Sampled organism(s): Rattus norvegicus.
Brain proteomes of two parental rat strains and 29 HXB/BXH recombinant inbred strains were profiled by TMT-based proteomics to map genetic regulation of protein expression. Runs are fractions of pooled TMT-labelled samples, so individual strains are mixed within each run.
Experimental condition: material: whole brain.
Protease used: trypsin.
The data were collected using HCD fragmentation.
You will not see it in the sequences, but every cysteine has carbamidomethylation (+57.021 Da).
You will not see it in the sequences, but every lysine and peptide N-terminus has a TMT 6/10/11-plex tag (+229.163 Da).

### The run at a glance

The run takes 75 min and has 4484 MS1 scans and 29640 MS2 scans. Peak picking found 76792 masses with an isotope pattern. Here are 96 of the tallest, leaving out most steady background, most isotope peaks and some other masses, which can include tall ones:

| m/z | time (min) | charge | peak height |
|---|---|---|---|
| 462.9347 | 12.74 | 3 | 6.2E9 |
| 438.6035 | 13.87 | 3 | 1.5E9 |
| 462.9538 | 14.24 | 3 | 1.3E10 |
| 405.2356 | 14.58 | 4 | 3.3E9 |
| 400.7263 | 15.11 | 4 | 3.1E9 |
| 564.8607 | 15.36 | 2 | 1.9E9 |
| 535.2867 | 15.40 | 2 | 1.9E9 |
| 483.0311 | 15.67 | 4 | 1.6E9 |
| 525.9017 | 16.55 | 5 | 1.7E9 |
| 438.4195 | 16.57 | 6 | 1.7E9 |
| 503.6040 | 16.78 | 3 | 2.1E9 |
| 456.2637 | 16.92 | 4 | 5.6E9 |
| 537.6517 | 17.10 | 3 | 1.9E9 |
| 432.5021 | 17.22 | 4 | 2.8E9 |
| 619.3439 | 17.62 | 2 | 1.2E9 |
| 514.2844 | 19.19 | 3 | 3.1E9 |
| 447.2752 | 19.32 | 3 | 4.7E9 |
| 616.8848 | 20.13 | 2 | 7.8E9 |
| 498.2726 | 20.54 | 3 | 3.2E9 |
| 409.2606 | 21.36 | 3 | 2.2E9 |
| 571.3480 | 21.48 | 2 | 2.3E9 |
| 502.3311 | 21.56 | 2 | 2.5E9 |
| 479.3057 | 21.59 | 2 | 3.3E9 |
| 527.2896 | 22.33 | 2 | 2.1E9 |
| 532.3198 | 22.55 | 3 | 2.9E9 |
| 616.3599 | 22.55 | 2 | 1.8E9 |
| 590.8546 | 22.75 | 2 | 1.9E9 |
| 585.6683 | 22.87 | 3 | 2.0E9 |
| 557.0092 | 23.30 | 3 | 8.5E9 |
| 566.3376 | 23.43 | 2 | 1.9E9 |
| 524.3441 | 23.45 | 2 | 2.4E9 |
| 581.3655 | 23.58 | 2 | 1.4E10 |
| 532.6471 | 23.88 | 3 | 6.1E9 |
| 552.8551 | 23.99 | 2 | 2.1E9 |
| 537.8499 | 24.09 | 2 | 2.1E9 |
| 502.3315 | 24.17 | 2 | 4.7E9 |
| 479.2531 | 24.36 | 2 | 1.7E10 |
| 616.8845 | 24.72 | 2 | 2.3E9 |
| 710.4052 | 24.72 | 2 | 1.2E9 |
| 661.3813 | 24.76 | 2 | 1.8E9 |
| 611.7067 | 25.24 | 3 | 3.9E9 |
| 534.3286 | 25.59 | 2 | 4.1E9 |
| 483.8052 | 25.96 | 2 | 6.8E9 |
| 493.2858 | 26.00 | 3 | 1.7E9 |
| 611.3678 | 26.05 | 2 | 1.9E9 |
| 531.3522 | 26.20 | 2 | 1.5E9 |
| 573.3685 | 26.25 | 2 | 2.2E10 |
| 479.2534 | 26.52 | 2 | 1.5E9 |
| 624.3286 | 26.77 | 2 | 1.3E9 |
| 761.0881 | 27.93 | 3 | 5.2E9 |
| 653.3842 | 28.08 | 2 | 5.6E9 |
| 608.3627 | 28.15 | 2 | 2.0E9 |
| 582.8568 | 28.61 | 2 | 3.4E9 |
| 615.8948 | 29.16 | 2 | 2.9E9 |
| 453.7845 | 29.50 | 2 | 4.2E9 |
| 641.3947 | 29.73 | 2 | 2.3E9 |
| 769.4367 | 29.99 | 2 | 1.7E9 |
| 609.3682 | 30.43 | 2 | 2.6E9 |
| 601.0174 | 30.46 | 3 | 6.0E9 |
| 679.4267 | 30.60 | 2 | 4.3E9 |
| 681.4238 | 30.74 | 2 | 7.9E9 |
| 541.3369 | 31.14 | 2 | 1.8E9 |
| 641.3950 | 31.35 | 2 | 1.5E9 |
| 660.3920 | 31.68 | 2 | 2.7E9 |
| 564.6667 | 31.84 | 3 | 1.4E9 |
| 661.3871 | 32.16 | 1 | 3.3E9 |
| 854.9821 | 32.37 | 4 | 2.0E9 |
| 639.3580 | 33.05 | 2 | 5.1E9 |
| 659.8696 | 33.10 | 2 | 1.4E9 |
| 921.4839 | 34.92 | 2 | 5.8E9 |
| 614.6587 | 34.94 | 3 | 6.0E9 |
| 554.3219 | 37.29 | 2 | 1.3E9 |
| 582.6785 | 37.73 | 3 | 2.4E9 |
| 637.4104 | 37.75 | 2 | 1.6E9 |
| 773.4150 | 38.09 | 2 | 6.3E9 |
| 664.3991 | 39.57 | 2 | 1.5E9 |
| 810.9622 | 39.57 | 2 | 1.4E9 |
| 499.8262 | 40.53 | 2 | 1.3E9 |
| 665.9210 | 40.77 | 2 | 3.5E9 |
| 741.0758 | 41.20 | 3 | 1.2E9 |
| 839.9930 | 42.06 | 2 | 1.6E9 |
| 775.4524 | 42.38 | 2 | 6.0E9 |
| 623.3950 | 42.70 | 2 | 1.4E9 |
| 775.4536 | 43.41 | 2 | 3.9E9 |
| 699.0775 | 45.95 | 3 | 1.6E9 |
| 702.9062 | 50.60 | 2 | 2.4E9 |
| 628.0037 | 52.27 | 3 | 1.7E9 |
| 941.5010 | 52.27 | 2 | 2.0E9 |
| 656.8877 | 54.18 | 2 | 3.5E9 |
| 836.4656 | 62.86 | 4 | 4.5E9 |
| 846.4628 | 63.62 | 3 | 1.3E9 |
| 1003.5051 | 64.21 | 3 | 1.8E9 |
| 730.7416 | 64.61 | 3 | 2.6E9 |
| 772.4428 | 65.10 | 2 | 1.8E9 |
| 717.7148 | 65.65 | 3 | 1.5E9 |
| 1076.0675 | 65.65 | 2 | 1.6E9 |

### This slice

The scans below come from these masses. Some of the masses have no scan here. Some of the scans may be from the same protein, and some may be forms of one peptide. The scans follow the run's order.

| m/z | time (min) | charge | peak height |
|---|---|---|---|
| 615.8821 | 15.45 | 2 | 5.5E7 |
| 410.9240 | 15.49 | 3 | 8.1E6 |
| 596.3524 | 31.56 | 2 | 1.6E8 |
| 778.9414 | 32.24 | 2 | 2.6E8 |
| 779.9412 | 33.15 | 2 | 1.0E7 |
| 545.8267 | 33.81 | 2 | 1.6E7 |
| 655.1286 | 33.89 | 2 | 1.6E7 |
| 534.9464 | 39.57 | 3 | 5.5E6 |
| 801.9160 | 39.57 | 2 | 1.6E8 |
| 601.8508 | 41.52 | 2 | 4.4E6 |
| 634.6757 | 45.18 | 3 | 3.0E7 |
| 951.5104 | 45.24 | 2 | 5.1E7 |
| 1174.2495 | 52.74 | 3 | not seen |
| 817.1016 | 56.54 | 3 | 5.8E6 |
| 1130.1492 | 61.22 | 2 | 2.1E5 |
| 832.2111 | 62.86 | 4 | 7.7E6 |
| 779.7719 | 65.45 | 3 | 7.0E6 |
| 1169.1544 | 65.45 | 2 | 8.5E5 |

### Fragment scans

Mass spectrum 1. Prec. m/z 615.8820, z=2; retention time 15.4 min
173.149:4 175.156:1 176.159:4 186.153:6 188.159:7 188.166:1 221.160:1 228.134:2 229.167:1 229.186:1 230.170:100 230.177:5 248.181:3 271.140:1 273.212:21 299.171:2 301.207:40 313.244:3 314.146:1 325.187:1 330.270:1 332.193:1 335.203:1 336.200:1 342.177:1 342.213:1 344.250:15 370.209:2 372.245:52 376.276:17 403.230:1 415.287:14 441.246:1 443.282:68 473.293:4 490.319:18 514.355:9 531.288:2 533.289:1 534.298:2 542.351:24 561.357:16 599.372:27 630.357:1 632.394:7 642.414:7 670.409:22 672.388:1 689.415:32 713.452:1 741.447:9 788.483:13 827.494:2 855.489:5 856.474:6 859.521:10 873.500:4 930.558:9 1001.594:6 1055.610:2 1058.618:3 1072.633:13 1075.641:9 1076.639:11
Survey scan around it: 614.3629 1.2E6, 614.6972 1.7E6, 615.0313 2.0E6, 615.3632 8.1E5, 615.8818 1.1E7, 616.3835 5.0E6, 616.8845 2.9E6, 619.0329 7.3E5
Peptide: AAAVGAANK
Probability: 99%
From: Vinculin (Vcl, P85972)
Peaks accounted for: 228.13 is int AVG; 230.17 is whole tag; 273.21 is a1+; 299.17 is int AAVG; 301.21 is b1+; 314.15 is int GAAN; 344.25 is a2+; 372.25 is b2+; 376.28 is y1+; 415.29 is a3+; 443.28 is b3+; 473.29 is y2-NH3+; 490.32 is y2+; 514.36 is a4+; 542.35 is b4+; 561.36 is y3+; 599.37 is b5+; 632.39 is y4+; 642.41 is a6+; 670.41 is b6+; 672.39 is y5-NH3+; 689.42 is y5+; 713.45 is a7+; 741.45 is b7+; 788.48 is y6+; 827.49 is a8+; 855.49 is b8+; 859.52 is y7+; 930.56 is y8+

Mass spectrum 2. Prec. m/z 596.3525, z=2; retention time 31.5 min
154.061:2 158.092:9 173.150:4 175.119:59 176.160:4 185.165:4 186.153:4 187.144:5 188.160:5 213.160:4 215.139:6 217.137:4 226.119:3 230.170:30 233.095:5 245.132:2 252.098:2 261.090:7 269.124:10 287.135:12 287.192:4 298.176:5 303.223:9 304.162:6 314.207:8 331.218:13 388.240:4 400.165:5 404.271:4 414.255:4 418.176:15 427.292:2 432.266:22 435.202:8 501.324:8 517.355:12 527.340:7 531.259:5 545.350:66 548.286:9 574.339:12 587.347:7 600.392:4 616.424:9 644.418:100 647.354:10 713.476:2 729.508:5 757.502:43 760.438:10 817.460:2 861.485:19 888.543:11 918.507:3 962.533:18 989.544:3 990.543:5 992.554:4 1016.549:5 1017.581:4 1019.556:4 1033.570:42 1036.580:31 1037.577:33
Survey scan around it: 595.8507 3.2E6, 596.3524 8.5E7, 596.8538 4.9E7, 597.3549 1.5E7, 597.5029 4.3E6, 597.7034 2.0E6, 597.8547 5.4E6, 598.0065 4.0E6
Peptide: TTLVIMER
Probability: 99%
From: Importin subunit beta-1 (Kpnb1, P52296)
Peaks accounted for: 158.09 is y1-NH3+; 175.12 is y1+; 185.17 is int LV-CO; 187.14 is int TL-CO; 213.16 is int LV; 215.14 is int TL; 217.14 is int IM-CO; 230.17 is whole tag; 233.10 is int ME-CO; 245.13 is int IM; 261.09 is int ME; 287.14 is y2-NH3+; 303.22 is a1+; 304.16 is y2+; 314.21 is int TLV; 331.22 is b1+; 404.27 is a2+; 414.26 is b2-H2O+; 418.18 is y3-NH3+; 427.29 is int TLVI; 432.27 is b2+; 435.20 is y3+; 517.36 is a3+; 527.34 is b3-H2O+; 531.26 is y4-NH3+; 545.35 is b3+; 548.29 is y4+; 587.35 is parent-H2O++; 616.42 is a4+; 644.42 is b4+; 647.35 is y5+; 729.51 is a5+; 757.50 is b5+; 760.44 is y6+; 861.49 is y7+; 888.54 is b6+; 1017.58 is b7+

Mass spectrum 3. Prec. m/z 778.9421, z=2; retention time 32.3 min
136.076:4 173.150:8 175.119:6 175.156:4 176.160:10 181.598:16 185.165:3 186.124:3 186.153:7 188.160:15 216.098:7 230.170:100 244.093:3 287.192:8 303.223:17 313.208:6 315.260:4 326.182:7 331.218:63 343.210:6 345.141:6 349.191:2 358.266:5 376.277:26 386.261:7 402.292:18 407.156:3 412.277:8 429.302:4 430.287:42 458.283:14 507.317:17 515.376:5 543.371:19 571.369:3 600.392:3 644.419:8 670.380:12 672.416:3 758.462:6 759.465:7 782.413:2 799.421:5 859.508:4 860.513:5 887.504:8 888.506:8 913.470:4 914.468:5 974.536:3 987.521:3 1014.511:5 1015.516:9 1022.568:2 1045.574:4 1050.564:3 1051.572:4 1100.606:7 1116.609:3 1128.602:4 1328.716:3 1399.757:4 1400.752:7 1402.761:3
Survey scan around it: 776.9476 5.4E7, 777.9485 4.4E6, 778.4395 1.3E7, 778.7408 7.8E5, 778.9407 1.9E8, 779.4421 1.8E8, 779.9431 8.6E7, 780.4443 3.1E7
Peptide: TVITNEYMK
Probability: 99%
From: Phosphatidylinositol transfer protein alpha isoform (Pitpna, P16446)
Peaks accounted for: 136.08 is imm(Y); 216.10 is int TN; 230.17 is whole tag; 244.09 is int NE; 303.22 is a1+; 331.22 is b1+; 345.14 is int TNE; 358.27 is y1-H2O+; 376.28 is y1+; 402.29 is a2+; 407.16 is int NEY; 412.28 is b2-H2O+; 430.29 is b2+; 507.32 is y2+; 515.38 is a3+; 543.37 is b3+; 644.42 is b4+; 670.38 is y3+; 758.46 is b5+; 799.42 is y4+; 859.51 is a6+; 887.50 is b6+; 888.51 is b6+ 13C; 913.47 is y5+; 1014.51 is y6+; 1022.57 is a7+; 1050.56 is b7+
Apparently also in the isolation window: LDLTGTSGAAVPAR (2+, m/z 779.44): 175.12 is y1+; 343.21 is y3+; 458.28 is b2+; 571.37 is b3+; 672.42 is b4+; 974.54 is b8+; 987.52 is y11+; 1045.57 is b9+; 1100.61 is y12+; 1116.61 is b10+

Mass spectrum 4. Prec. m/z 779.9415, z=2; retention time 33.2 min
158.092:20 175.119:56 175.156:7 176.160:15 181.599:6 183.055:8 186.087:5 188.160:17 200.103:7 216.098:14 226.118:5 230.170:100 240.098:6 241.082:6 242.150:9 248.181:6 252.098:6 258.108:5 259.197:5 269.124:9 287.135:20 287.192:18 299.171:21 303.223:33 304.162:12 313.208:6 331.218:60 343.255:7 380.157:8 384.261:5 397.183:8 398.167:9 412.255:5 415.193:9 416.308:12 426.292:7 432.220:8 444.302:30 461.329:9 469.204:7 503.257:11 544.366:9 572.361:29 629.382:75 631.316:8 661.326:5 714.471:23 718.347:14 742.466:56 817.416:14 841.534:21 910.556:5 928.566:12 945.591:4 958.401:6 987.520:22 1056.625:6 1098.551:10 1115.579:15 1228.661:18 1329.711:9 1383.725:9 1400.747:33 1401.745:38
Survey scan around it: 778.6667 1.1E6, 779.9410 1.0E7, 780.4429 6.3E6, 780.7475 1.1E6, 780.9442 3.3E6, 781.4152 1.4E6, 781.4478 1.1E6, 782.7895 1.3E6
Peptide: TLQGIVSQAQER
Probability: 99%
From: Rab GTPase-binding effector protein 2 (Rabep2, Q5EBC7)
Peaks accounted for: 158.09 is y1-NH3+; 175.12 is y1+; 186.09 is int QG; 200.10 is int QA; 216.10 is int SQ; 230.17 is whole tag; 240.10 is int QE-H2O; 242.15 is int LQ; 258.11 is int QE; 287.14 is y2-NH3+; 299.17 is int LQG; 303.22 is a1+; 304.16 is y2+; 331.22 is b1+; 412.26 is int LQGI; 415.19 is y3-NH3+; 416.31 is a2+; 426.29 is b2-H2O+; 432.22 is y3+; 444.30 is b2+; 503.26 is y4+; 544.37 is a3+; 572.36 is b3+; 629.38 is b4+; 631.32 is y5+; 714.47 is a5+; 718.35 is y6+; 742.47 is b5+; 817.42 is y7+; 841.53 is b6+; 910.56 is b7-H2O+; 928.57 is b7+; 987.52 is y9+; 1056.63 is b8+; 1098.55 is y10-NH3+; 1115.58 is y10+; 1228.66 is y11+

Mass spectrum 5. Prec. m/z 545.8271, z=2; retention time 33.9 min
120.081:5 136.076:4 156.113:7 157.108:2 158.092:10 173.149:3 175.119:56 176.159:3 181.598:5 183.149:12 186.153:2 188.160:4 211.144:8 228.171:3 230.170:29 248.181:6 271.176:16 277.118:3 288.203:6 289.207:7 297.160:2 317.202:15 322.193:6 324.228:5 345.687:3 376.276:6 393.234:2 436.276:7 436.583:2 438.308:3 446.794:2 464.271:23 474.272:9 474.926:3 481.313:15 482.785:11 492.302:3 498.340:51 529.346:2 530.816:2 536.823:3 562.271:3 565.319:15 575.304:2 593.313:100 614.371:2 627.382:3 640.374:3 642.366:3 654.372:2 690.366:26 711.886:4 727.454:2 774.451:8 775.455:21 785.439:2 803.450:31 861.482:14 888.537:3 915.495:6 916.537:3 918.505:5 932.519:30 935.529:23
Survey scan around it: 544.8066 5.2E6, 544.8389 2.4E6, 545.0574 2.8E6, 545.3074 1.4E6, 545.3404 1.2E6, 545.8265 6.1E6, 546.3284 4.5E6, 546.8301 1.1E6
Peptide: SFEPILR
Probability: 99%
From: Zyg-11 related, cell cycle regulator (Zer1, A0ABK0LLN4)
Peaks accounted for: 120.08 is imm(F); 157.11 is y1-H2O+; 158.09 is y1-NH3+; 175.12 is y1+; 183.15 is int PI-CO; 211.14 is int PI; 230.17 is whole tag; 271.18 is y2-NH3+; 277.12 is int FE; 288.20 is y2+; 289.21 is a1+; 317.20 is b1+; 324.23 is int PIL; 436.28 is a2+; 464.27 is b2+; 481.31 is y4-NH3+; 498.34 is y4+; 536.82 is parent-H2O++; 565.32 is a3+; 575.30 is b3-H2O+; 593.31 is b3+; 627.38 is y5+; 690.37 is b4+; 774.45 is y6+; 775.46 is a5+; 785.44 is b5-H2O+; 803.45 is b5+; 888.54 is a6+; 916.54 is b6+

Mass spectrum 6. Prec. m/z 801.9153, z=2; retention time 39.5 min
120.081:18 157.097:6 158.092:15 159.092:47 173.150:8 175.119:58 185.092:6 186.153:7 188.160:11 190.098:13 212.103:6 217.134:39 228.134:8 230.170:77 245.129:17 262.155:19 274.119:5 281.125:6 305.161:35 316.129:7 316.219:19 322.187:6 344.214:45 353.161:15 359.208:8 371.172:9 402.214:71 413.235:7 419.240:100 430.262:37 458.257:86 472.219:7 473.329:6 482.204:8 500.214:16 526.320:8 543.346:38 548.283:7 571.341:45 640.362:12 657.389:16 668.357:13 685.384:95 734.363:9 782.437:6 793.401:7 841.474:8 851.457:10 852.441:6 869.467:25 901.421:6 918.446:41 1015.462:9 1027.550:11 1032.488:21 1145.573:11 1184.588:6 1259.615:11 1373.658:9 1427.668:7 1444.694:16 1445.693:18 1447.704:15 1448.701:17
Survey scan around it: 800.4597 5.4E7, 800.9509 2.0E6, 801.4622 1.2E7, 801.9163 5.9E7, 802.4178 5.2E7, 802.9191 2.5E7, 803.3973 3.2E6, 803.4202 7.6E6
Peptide: NNLNPSWEPFR
Probability: 99%
From: Copine-6 (Cpne6, A6KH05)
Peaks accounted for: 120.08 is imm(F); 157.10 is int PS-CO; 158.09 is y1-NH3+; 159.09 is imm(W); 175.12 is y1+; 185.09 is int PS; 212.10 is int NP; 217.13 is int PF-CO; 228.13 is int NL; 230.17 is whole tag; 245.13 is int PF; 274.12 is int SW; 305.16 is y2-NH3+; 316.13 is int WE; 316.22 is a1+; 322.19 is y2+; 344.21 is b1+; 353.16 is int PSW-H2O; 371.17 is int PSW; 402.21 is y3-NH3+; 419.24 is y3+; 430.26 is a2+; 458.26 is b2+; 500.21 is int PSWE; 543.35 is a3+; 548.28 is y4+; 571.34 is b3+; 657.39 is a4+; 668.36 is b4-NH3+; 685.38 is b4+; 734.36 is y5+; 782.44 is b5+; 793.40 is parent-NH3++; 841.47 is a6+; 851.46 is b6-H2O+; 852.44 is b6-NH3+; 869.47 is b6+; 901.42 is y7-NH3+; 918.45 is y7+; 1015.46 is y8-NH3+; 1032.49 is y8+; 1145.57 is y9+; 1184.59 is b8+; 1259.62 is y10+

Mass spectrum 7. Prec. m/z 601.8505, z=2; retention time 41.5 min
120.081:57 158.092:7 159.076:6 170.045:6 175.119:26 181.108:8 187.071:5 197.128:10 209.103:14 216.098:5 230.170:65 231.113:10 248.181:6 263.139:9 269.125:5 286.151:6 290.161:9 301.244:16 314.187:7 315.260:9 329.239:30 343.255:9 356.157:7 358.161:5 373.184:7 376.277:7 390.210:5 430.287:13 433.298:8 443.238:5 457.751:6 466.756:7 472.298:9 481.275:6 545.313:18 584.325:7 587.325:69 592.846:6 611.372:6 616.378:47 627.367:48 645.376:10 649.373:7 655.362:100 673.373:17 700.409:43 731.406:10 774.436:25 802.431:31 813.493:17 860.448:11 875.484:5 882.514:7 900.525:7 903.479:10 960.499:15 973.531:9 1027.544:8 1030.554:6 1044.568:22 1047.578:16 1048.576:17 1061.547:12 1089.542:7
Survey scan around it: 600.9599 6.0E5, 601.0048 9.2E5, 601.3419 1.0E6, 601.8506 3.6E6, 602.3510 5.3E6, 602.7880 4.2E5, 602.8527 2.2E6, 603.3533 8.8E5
Peptide: LEDLLSQR
Probability: 99%
From: Intraflagellar transport protein 56 (Ift56, Q5U2N8)
Peaks accounted for: 158.09 is y1-NH3+; 175.12 is y1+; 230.17 is whole tag; 286.15 is y2-NH3+; 315.26 is a1+; 343.26 is b1+; 358.16 is int EDL; 373.18 is y3-NH3+; 390.21 is y3+; 472.30 is b2+; 587.33 is b3+; 592.85 is parent-H2O++; 616.38 is y5+; 700.41 is b4+; 731.41 is y6+; 813.49 is b5+; 860.45 is y7+; 882.51 is b6-H2O+; 900.53 is b6+

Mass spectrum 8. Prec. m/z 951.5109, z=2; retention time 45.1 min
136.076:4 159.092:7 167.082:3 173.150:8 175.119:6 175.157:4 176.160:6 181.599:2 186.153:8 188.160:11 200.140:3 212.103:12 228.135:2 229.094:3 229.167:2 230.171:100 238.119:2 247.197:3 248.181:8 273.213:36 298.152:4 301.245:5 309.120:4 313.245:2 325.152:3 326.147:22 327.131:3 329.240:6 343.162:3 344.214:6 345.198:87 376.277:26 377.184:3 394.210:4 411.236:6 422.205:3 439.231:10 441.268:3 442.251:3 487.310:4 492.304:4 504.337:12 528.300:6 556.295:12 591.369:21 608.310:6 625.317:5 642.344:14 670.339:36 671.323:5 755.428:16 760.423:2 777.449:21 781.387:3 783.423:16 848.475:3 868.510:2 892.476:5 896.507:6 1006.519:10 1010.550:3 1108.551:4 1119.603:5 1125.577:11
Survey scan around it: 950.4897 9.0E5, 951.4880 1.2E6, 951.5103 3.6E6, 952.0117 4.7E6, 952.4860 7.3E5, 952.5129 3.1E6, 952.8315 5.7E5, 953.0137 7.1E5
Peptide: DPNNLLNDWSQK
Probability: 99%
From: 26S proteasome non-ATPase regulatory subunit 12 (Psmd12, Q5XIC6)
Peaks accounted for: 159.09 is imm(W); 200.14 is int NL-CO; 212.10 is int PN; 228.14 is int NL; 229.09 is int NN; 230.17 is whole tag; 326.15 is int PNN; 343.16 is int LND; 345.20 is b1+; 376.28 is y1+; 439.23 is int PNNL; 442.25 is b2+; 487.31 is y2-NH3+; 504.34 is y2+; 528.30 is a3+; 556.30 is b3+; 591.37 is y3+; 642.34 is a4+; 670.34 is b4+; 755.43 is a5+; 760.42 is y4-NH3+; 777.45 is y4+; 783.42 is b5+; 868.51 is a6+; 892.48 is y5+; 896.51 is b6+; 1006.52 is y6+; 1010.55 is b7+; 1108.55 is b8-NH3+; 1119.60 is y7+; 1125.58 is b8+

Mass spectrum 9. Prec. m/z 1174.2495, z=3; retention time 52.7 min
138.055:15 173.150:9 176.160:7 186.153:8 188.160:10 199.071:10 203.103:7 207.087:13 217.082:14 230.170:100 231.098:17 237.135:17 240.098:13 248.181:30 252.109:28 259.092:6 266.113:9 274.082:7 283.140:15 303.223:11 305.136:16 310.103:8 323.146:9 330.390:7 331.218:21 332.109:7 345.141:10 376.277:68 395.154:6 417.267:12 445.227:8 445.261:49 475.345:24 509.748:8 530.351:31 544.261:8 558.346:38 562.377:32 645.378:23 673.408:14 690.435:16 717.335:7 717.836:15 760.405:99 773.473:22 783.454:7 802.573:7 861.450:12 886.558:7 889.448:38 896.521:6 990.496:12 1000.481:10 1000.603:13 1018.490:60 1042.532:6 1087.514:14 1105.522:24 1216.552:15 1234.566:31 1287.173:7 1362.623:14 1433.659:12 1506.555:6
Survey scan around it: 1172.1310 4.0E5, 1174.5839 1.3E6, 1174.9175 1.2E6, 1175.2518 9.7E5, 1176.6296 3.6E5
Peptide: TNISDEESEQATEMLVHNAQNLM[Oxidation]QSVK
Probability: 65%
Lower-ranked matches: TNISDEESEQATEM[Oxidation]LVHNAQNLMQSVK [35%]
From: Vinculin (Vcl, P85972)
Peaks accounted for (top candidate): 199.07 is int ES-H2O; 203.10 is int TE-CO; 217.08 is int ES; 230.17 is whole tag; 231.10 is int TE; 237.14 is int VH; 252.11 is int HN; 259.09 is int EE; 303.22 is a1+; 323.15 is int HNA; 331.22 is b1+; 332.11 is int SDE; 345.14 is int SEQ; 376.28 is y1+; 417.27 is a2+; 445.26 is b2+; 475.35 is y2+; 530.35 is a3+; 558.35 is b3+; 562.38 is y3+; 645.38 is b4+; 673.41 is y4-NH3+; 690.44 is y4+; 760.41 is b5+; 773.47 is y5-CH4SO+; 861.45 is a6+; 886.56 is y6-CH4SO+; 889.45 is b6+; 990.50 is a7+; 1000.48 is b7-H2O+; 1000.60 is y7-CH4SO+; 1018.49 is b7+; 1087.51 is b8-H2O+; 1105.52 is b8+; 1216.55 is b9-H2O+; 1234.57 is b9+; 1362.62 is b10+; 1433.66 is b11+

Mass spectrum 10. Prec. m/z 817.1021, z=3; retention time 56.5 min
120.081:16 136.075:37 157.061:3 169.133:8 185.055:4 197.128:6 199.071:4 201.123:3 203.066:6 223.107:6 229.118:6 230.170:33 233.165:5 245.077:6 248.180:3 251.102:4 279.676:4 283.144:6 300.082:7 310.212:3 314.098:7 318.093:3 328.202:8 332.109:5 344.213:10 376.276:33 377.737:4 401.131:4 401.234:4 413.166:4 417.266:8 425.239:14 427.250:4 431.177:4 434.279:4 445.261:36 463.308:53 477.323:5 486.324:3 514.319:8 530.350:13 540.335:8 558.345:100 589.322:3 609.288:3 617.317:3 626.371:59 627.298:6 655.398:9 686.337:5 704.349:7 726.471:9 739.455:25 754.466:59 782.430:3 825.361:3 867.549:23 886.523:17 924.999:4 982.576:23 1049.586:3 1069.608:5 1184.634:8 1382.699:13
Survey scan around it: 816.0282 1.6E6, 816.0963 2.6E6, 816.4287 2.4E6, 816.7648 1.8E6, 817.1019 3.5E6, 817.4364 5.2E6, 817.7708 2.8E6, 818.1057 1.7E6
Peptide: NTLPVLDSDESYFLYSK
Probability: 99%
From: Ig gamma-2C chain C region (P20762)
Peaks accounted for: 120.08 is imm(F); 136.08 is imm(Y); 169.13 is int PV-CO; 185.06 is int DS-H2O; 197.13 is int PV; 201.12 is int LD-CO; 203.07 is int DS; 223.11 is int SY-CO; 229.12 is int LD; 230.17 is whole tag; 245.08 is int DE; 251.10 is int SY; 300.08 is int DSD-H2O; 310.21 is int LPV; 314.10 is int SDE-H2O; 318.09 is int DSD; 332.11 is int SDE; 344.21 is b1+; 376.28 is y1+; 417.27 is a2+; 425.24 is int PVLD; 427.25 is b2-H2O+; 431.18 is int LDSD; 445.26 is b2+; 463.31 is y2+; 530.35 is a3+; 540.34 is b3-H2O+; 558.35 is b3+; 626.37 is y3+; 627.30 is int PVLDSD; 655.40 is b4+; 726.47 is a5+; 739.46 is y4+; 754.47 is b5+; 867.55 is b6+; 886.52 is y5+; 982.58 is b7+; 1049.59 is y6+; 1069.61 is b8+; 1184.63 is b9+; 1382.70 is b11-H2O+

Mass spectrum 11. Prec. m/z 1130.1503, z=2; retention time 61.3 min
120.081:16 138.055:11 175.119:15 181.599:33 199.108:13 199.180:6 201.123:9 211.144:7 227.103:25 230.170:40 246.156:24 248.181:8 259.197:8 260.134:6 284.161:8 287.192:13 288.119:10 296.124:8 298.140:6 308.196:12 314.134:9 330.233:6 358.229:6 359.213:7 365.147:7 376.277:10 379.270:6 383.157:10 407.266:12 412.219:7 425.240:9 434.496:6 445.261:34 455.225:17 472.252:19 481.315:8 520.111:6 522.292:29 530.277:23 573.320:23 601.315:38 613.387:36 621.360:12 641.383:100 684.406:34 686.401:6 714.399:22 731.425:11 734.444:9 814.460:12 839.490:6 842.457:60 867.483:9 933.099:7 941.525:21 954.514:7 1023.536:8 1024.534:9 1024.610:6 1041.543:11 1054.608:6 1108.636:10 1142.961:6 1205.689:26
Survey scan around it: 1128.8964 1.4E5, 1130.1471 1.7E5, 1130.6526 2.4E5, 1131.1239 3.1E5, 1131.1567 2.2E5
Peptide: GGEGALQVLPPLVDVIPEAR
Probability: 99%
From: Intraflagellar transport protein 56 (Ift56, Q5U2N8)
Peaks accounted for: 175.12 is y1+; 230.17 is whole tag; 246.16 is y2+; 259.20 is a1+; 287.19 is b1+; 298.14 is int PEA; 308.20 is int LPP; 407.27 is int VLPP; 425.24 is int PLVD; 445.26 is a3+; 455.23 is y4-NH3+; 472.25 is y4+; 522.29 is int PPLVD; 530.28 is b4+; 573.32 is a5+; 601.32 is b5+; 621.36 is int PPLVDV; 684.41 is y6+; 686.40 is a6+; 714.40 is b6+; 814.46 is a7+; 842.46 is b7+; 941.53 is b8+; 1054.61 is b9+; 1108.64 is y10+; 1205.69 is y11+

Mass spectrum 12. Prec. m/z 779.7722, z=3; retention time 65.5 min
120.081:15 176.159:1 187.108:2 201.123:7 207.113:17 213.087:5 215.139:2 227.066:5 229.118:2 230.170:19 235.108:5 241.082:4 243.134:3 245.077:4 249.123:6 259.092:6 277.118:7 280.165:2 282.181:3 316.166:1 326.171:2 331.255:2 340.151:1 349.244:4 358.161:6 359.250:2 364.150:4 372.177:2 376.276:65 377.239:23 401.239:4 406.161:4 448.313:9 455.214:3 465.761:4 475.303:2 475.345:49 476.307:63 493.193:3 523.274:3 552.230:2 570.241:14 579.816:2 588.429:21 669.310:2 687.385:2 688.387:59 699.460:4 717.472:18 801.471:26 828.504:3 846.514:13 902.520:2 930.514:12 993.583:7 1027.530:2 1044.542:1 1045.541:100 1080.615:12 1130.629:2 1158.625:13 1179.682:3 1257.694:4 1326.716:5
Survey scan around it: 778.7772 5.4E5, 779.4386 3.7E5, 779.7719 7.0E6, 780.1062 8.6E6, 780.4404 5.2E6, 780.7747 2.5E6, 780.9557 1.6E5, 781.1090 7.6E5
Peptide: FVPDLEDIVSFEELVK
Probability: 99%
From: WASH complex subunit 4 (Washc4, A0ABK0LHS6)
Peaks accounted for: 120.08 is imm(F); 187.11 is int VS; 201.12 is int DL-CO; 207.11 is int SF-CO; 213.09 is int PD; 215.14 is int LE-CO; 227.07 is int ED-H2O; 229.12 is int DL; 230.17 is whole tag; 235.11 is int SF; 241.08 is int EE-H2O; 243.13 is int LE; 245.08 is int ED; 249.12 is int FE-CO; 259.09 is int EE; 277.12 is int FE; 326.17 is int PDL; 340.15 is int DLE-H2O; 349.24 is a1+; 358.16 is int DLE; 359.25 is y1-NH3+; 364.15 is int SFE; 372.18 is int EEL; 376.28 is y1+; 377.24 is b1+; 406.16 is int FEE; 448.31 is a2+; 455.21 is int PDLE; 475.35 is y2+; 476.31 is b2+; 493.19 is int SFEE; 570.24 is int PDLED; 588.43 is y3+; 688.39 is b4+; 699.46 is y4-H2O+; 717.47 is y4+; 801.47 is b5+; 828.50 is y5-H2O+; 846.51 is y5+; 902.52 is a6+; 930.51 is b6+; 993.58 is y6+; 1027.53 is b7-H2O+; 1045.54 is b7+; 1080.62 is y7+; 1130.63 is a8+; 1158.63 is b8+; 1179.68 is y8+; 1257.69 is b9+; 1326.72 is b10-H2O+

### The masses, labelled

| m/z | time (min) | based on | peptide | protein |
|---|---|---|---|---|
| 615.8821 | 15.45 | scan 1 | AAAVGAANK | Vcl |
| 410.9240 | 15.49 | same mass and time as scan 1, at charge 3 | AAAVGAANK | Vcl |
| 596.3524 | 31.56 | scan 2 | TTLVIMER | Kpnb1 |
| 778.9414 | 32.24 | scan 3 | TVITNEYMK | Pitpna |
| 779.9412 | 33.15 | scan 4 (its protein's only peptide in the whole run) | TLQGIVSQAQER | Rabep2 (rests on one peptide) |
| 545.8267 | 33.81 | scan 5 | SFEPILR | Zer1 |
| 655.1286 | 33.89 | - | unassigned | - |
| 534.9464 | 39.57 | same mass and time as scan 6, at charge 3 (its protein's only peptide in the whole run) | NNLNPSWEPFR | Cpne6 (rests on one peptide) |
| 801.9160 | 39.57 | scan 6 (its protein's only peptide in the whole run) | NNLNPSWEPFR | Cpne6 (rests on one peptide) |
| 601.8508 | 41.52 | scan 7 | LEDLLSQR | Ift56 |
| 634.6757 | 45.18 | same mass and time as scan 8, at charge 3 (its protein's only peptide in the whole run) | DPNNLLNDWSQK | Psmd12 (rests on one peptide) |
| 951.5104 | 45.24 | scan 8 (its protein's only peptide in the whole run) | DPNNLLNDWSQK | Psmd12 (rests on one peptide) |
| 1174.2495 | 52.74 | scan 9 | TNISDEESEQATEMLVHNAQNLM[Oxidation]QSVK (site uncertain) | Vcl |
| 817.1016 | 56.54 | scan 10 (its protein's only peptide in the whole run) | NTLPVLDSDESYFLYSK | Ig gamma-2C chain C region (P20762) (rests on one peptide) |
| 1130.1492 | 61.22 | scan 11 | GGEGALQVLPPLVDVIPEAR | Ift56 |
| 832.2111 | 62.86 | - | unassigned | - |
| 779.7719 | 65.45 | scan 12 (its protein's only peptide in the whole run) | FVPDLEDIVSFEELVK | Washc4 (rests on one peptide) |
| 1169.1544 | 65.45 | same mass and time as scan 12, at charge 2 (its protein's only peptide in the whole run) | FVPDLEDIVSFEELVK | Washc4 (rests on one peptide) |

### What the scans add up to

- Scans 1 and 9: 2 peptides of Vinculin (Vcl, P85972). These scans cover residues 647-655 and 1009-1035 of its 1066 residues.
- Scans 7 and 11: 2 peptides of Intraflagellar transport protein 56 (Ift56, Q5U2N8). These scans cover residues 30-37 and 269-288 of its 554 residues.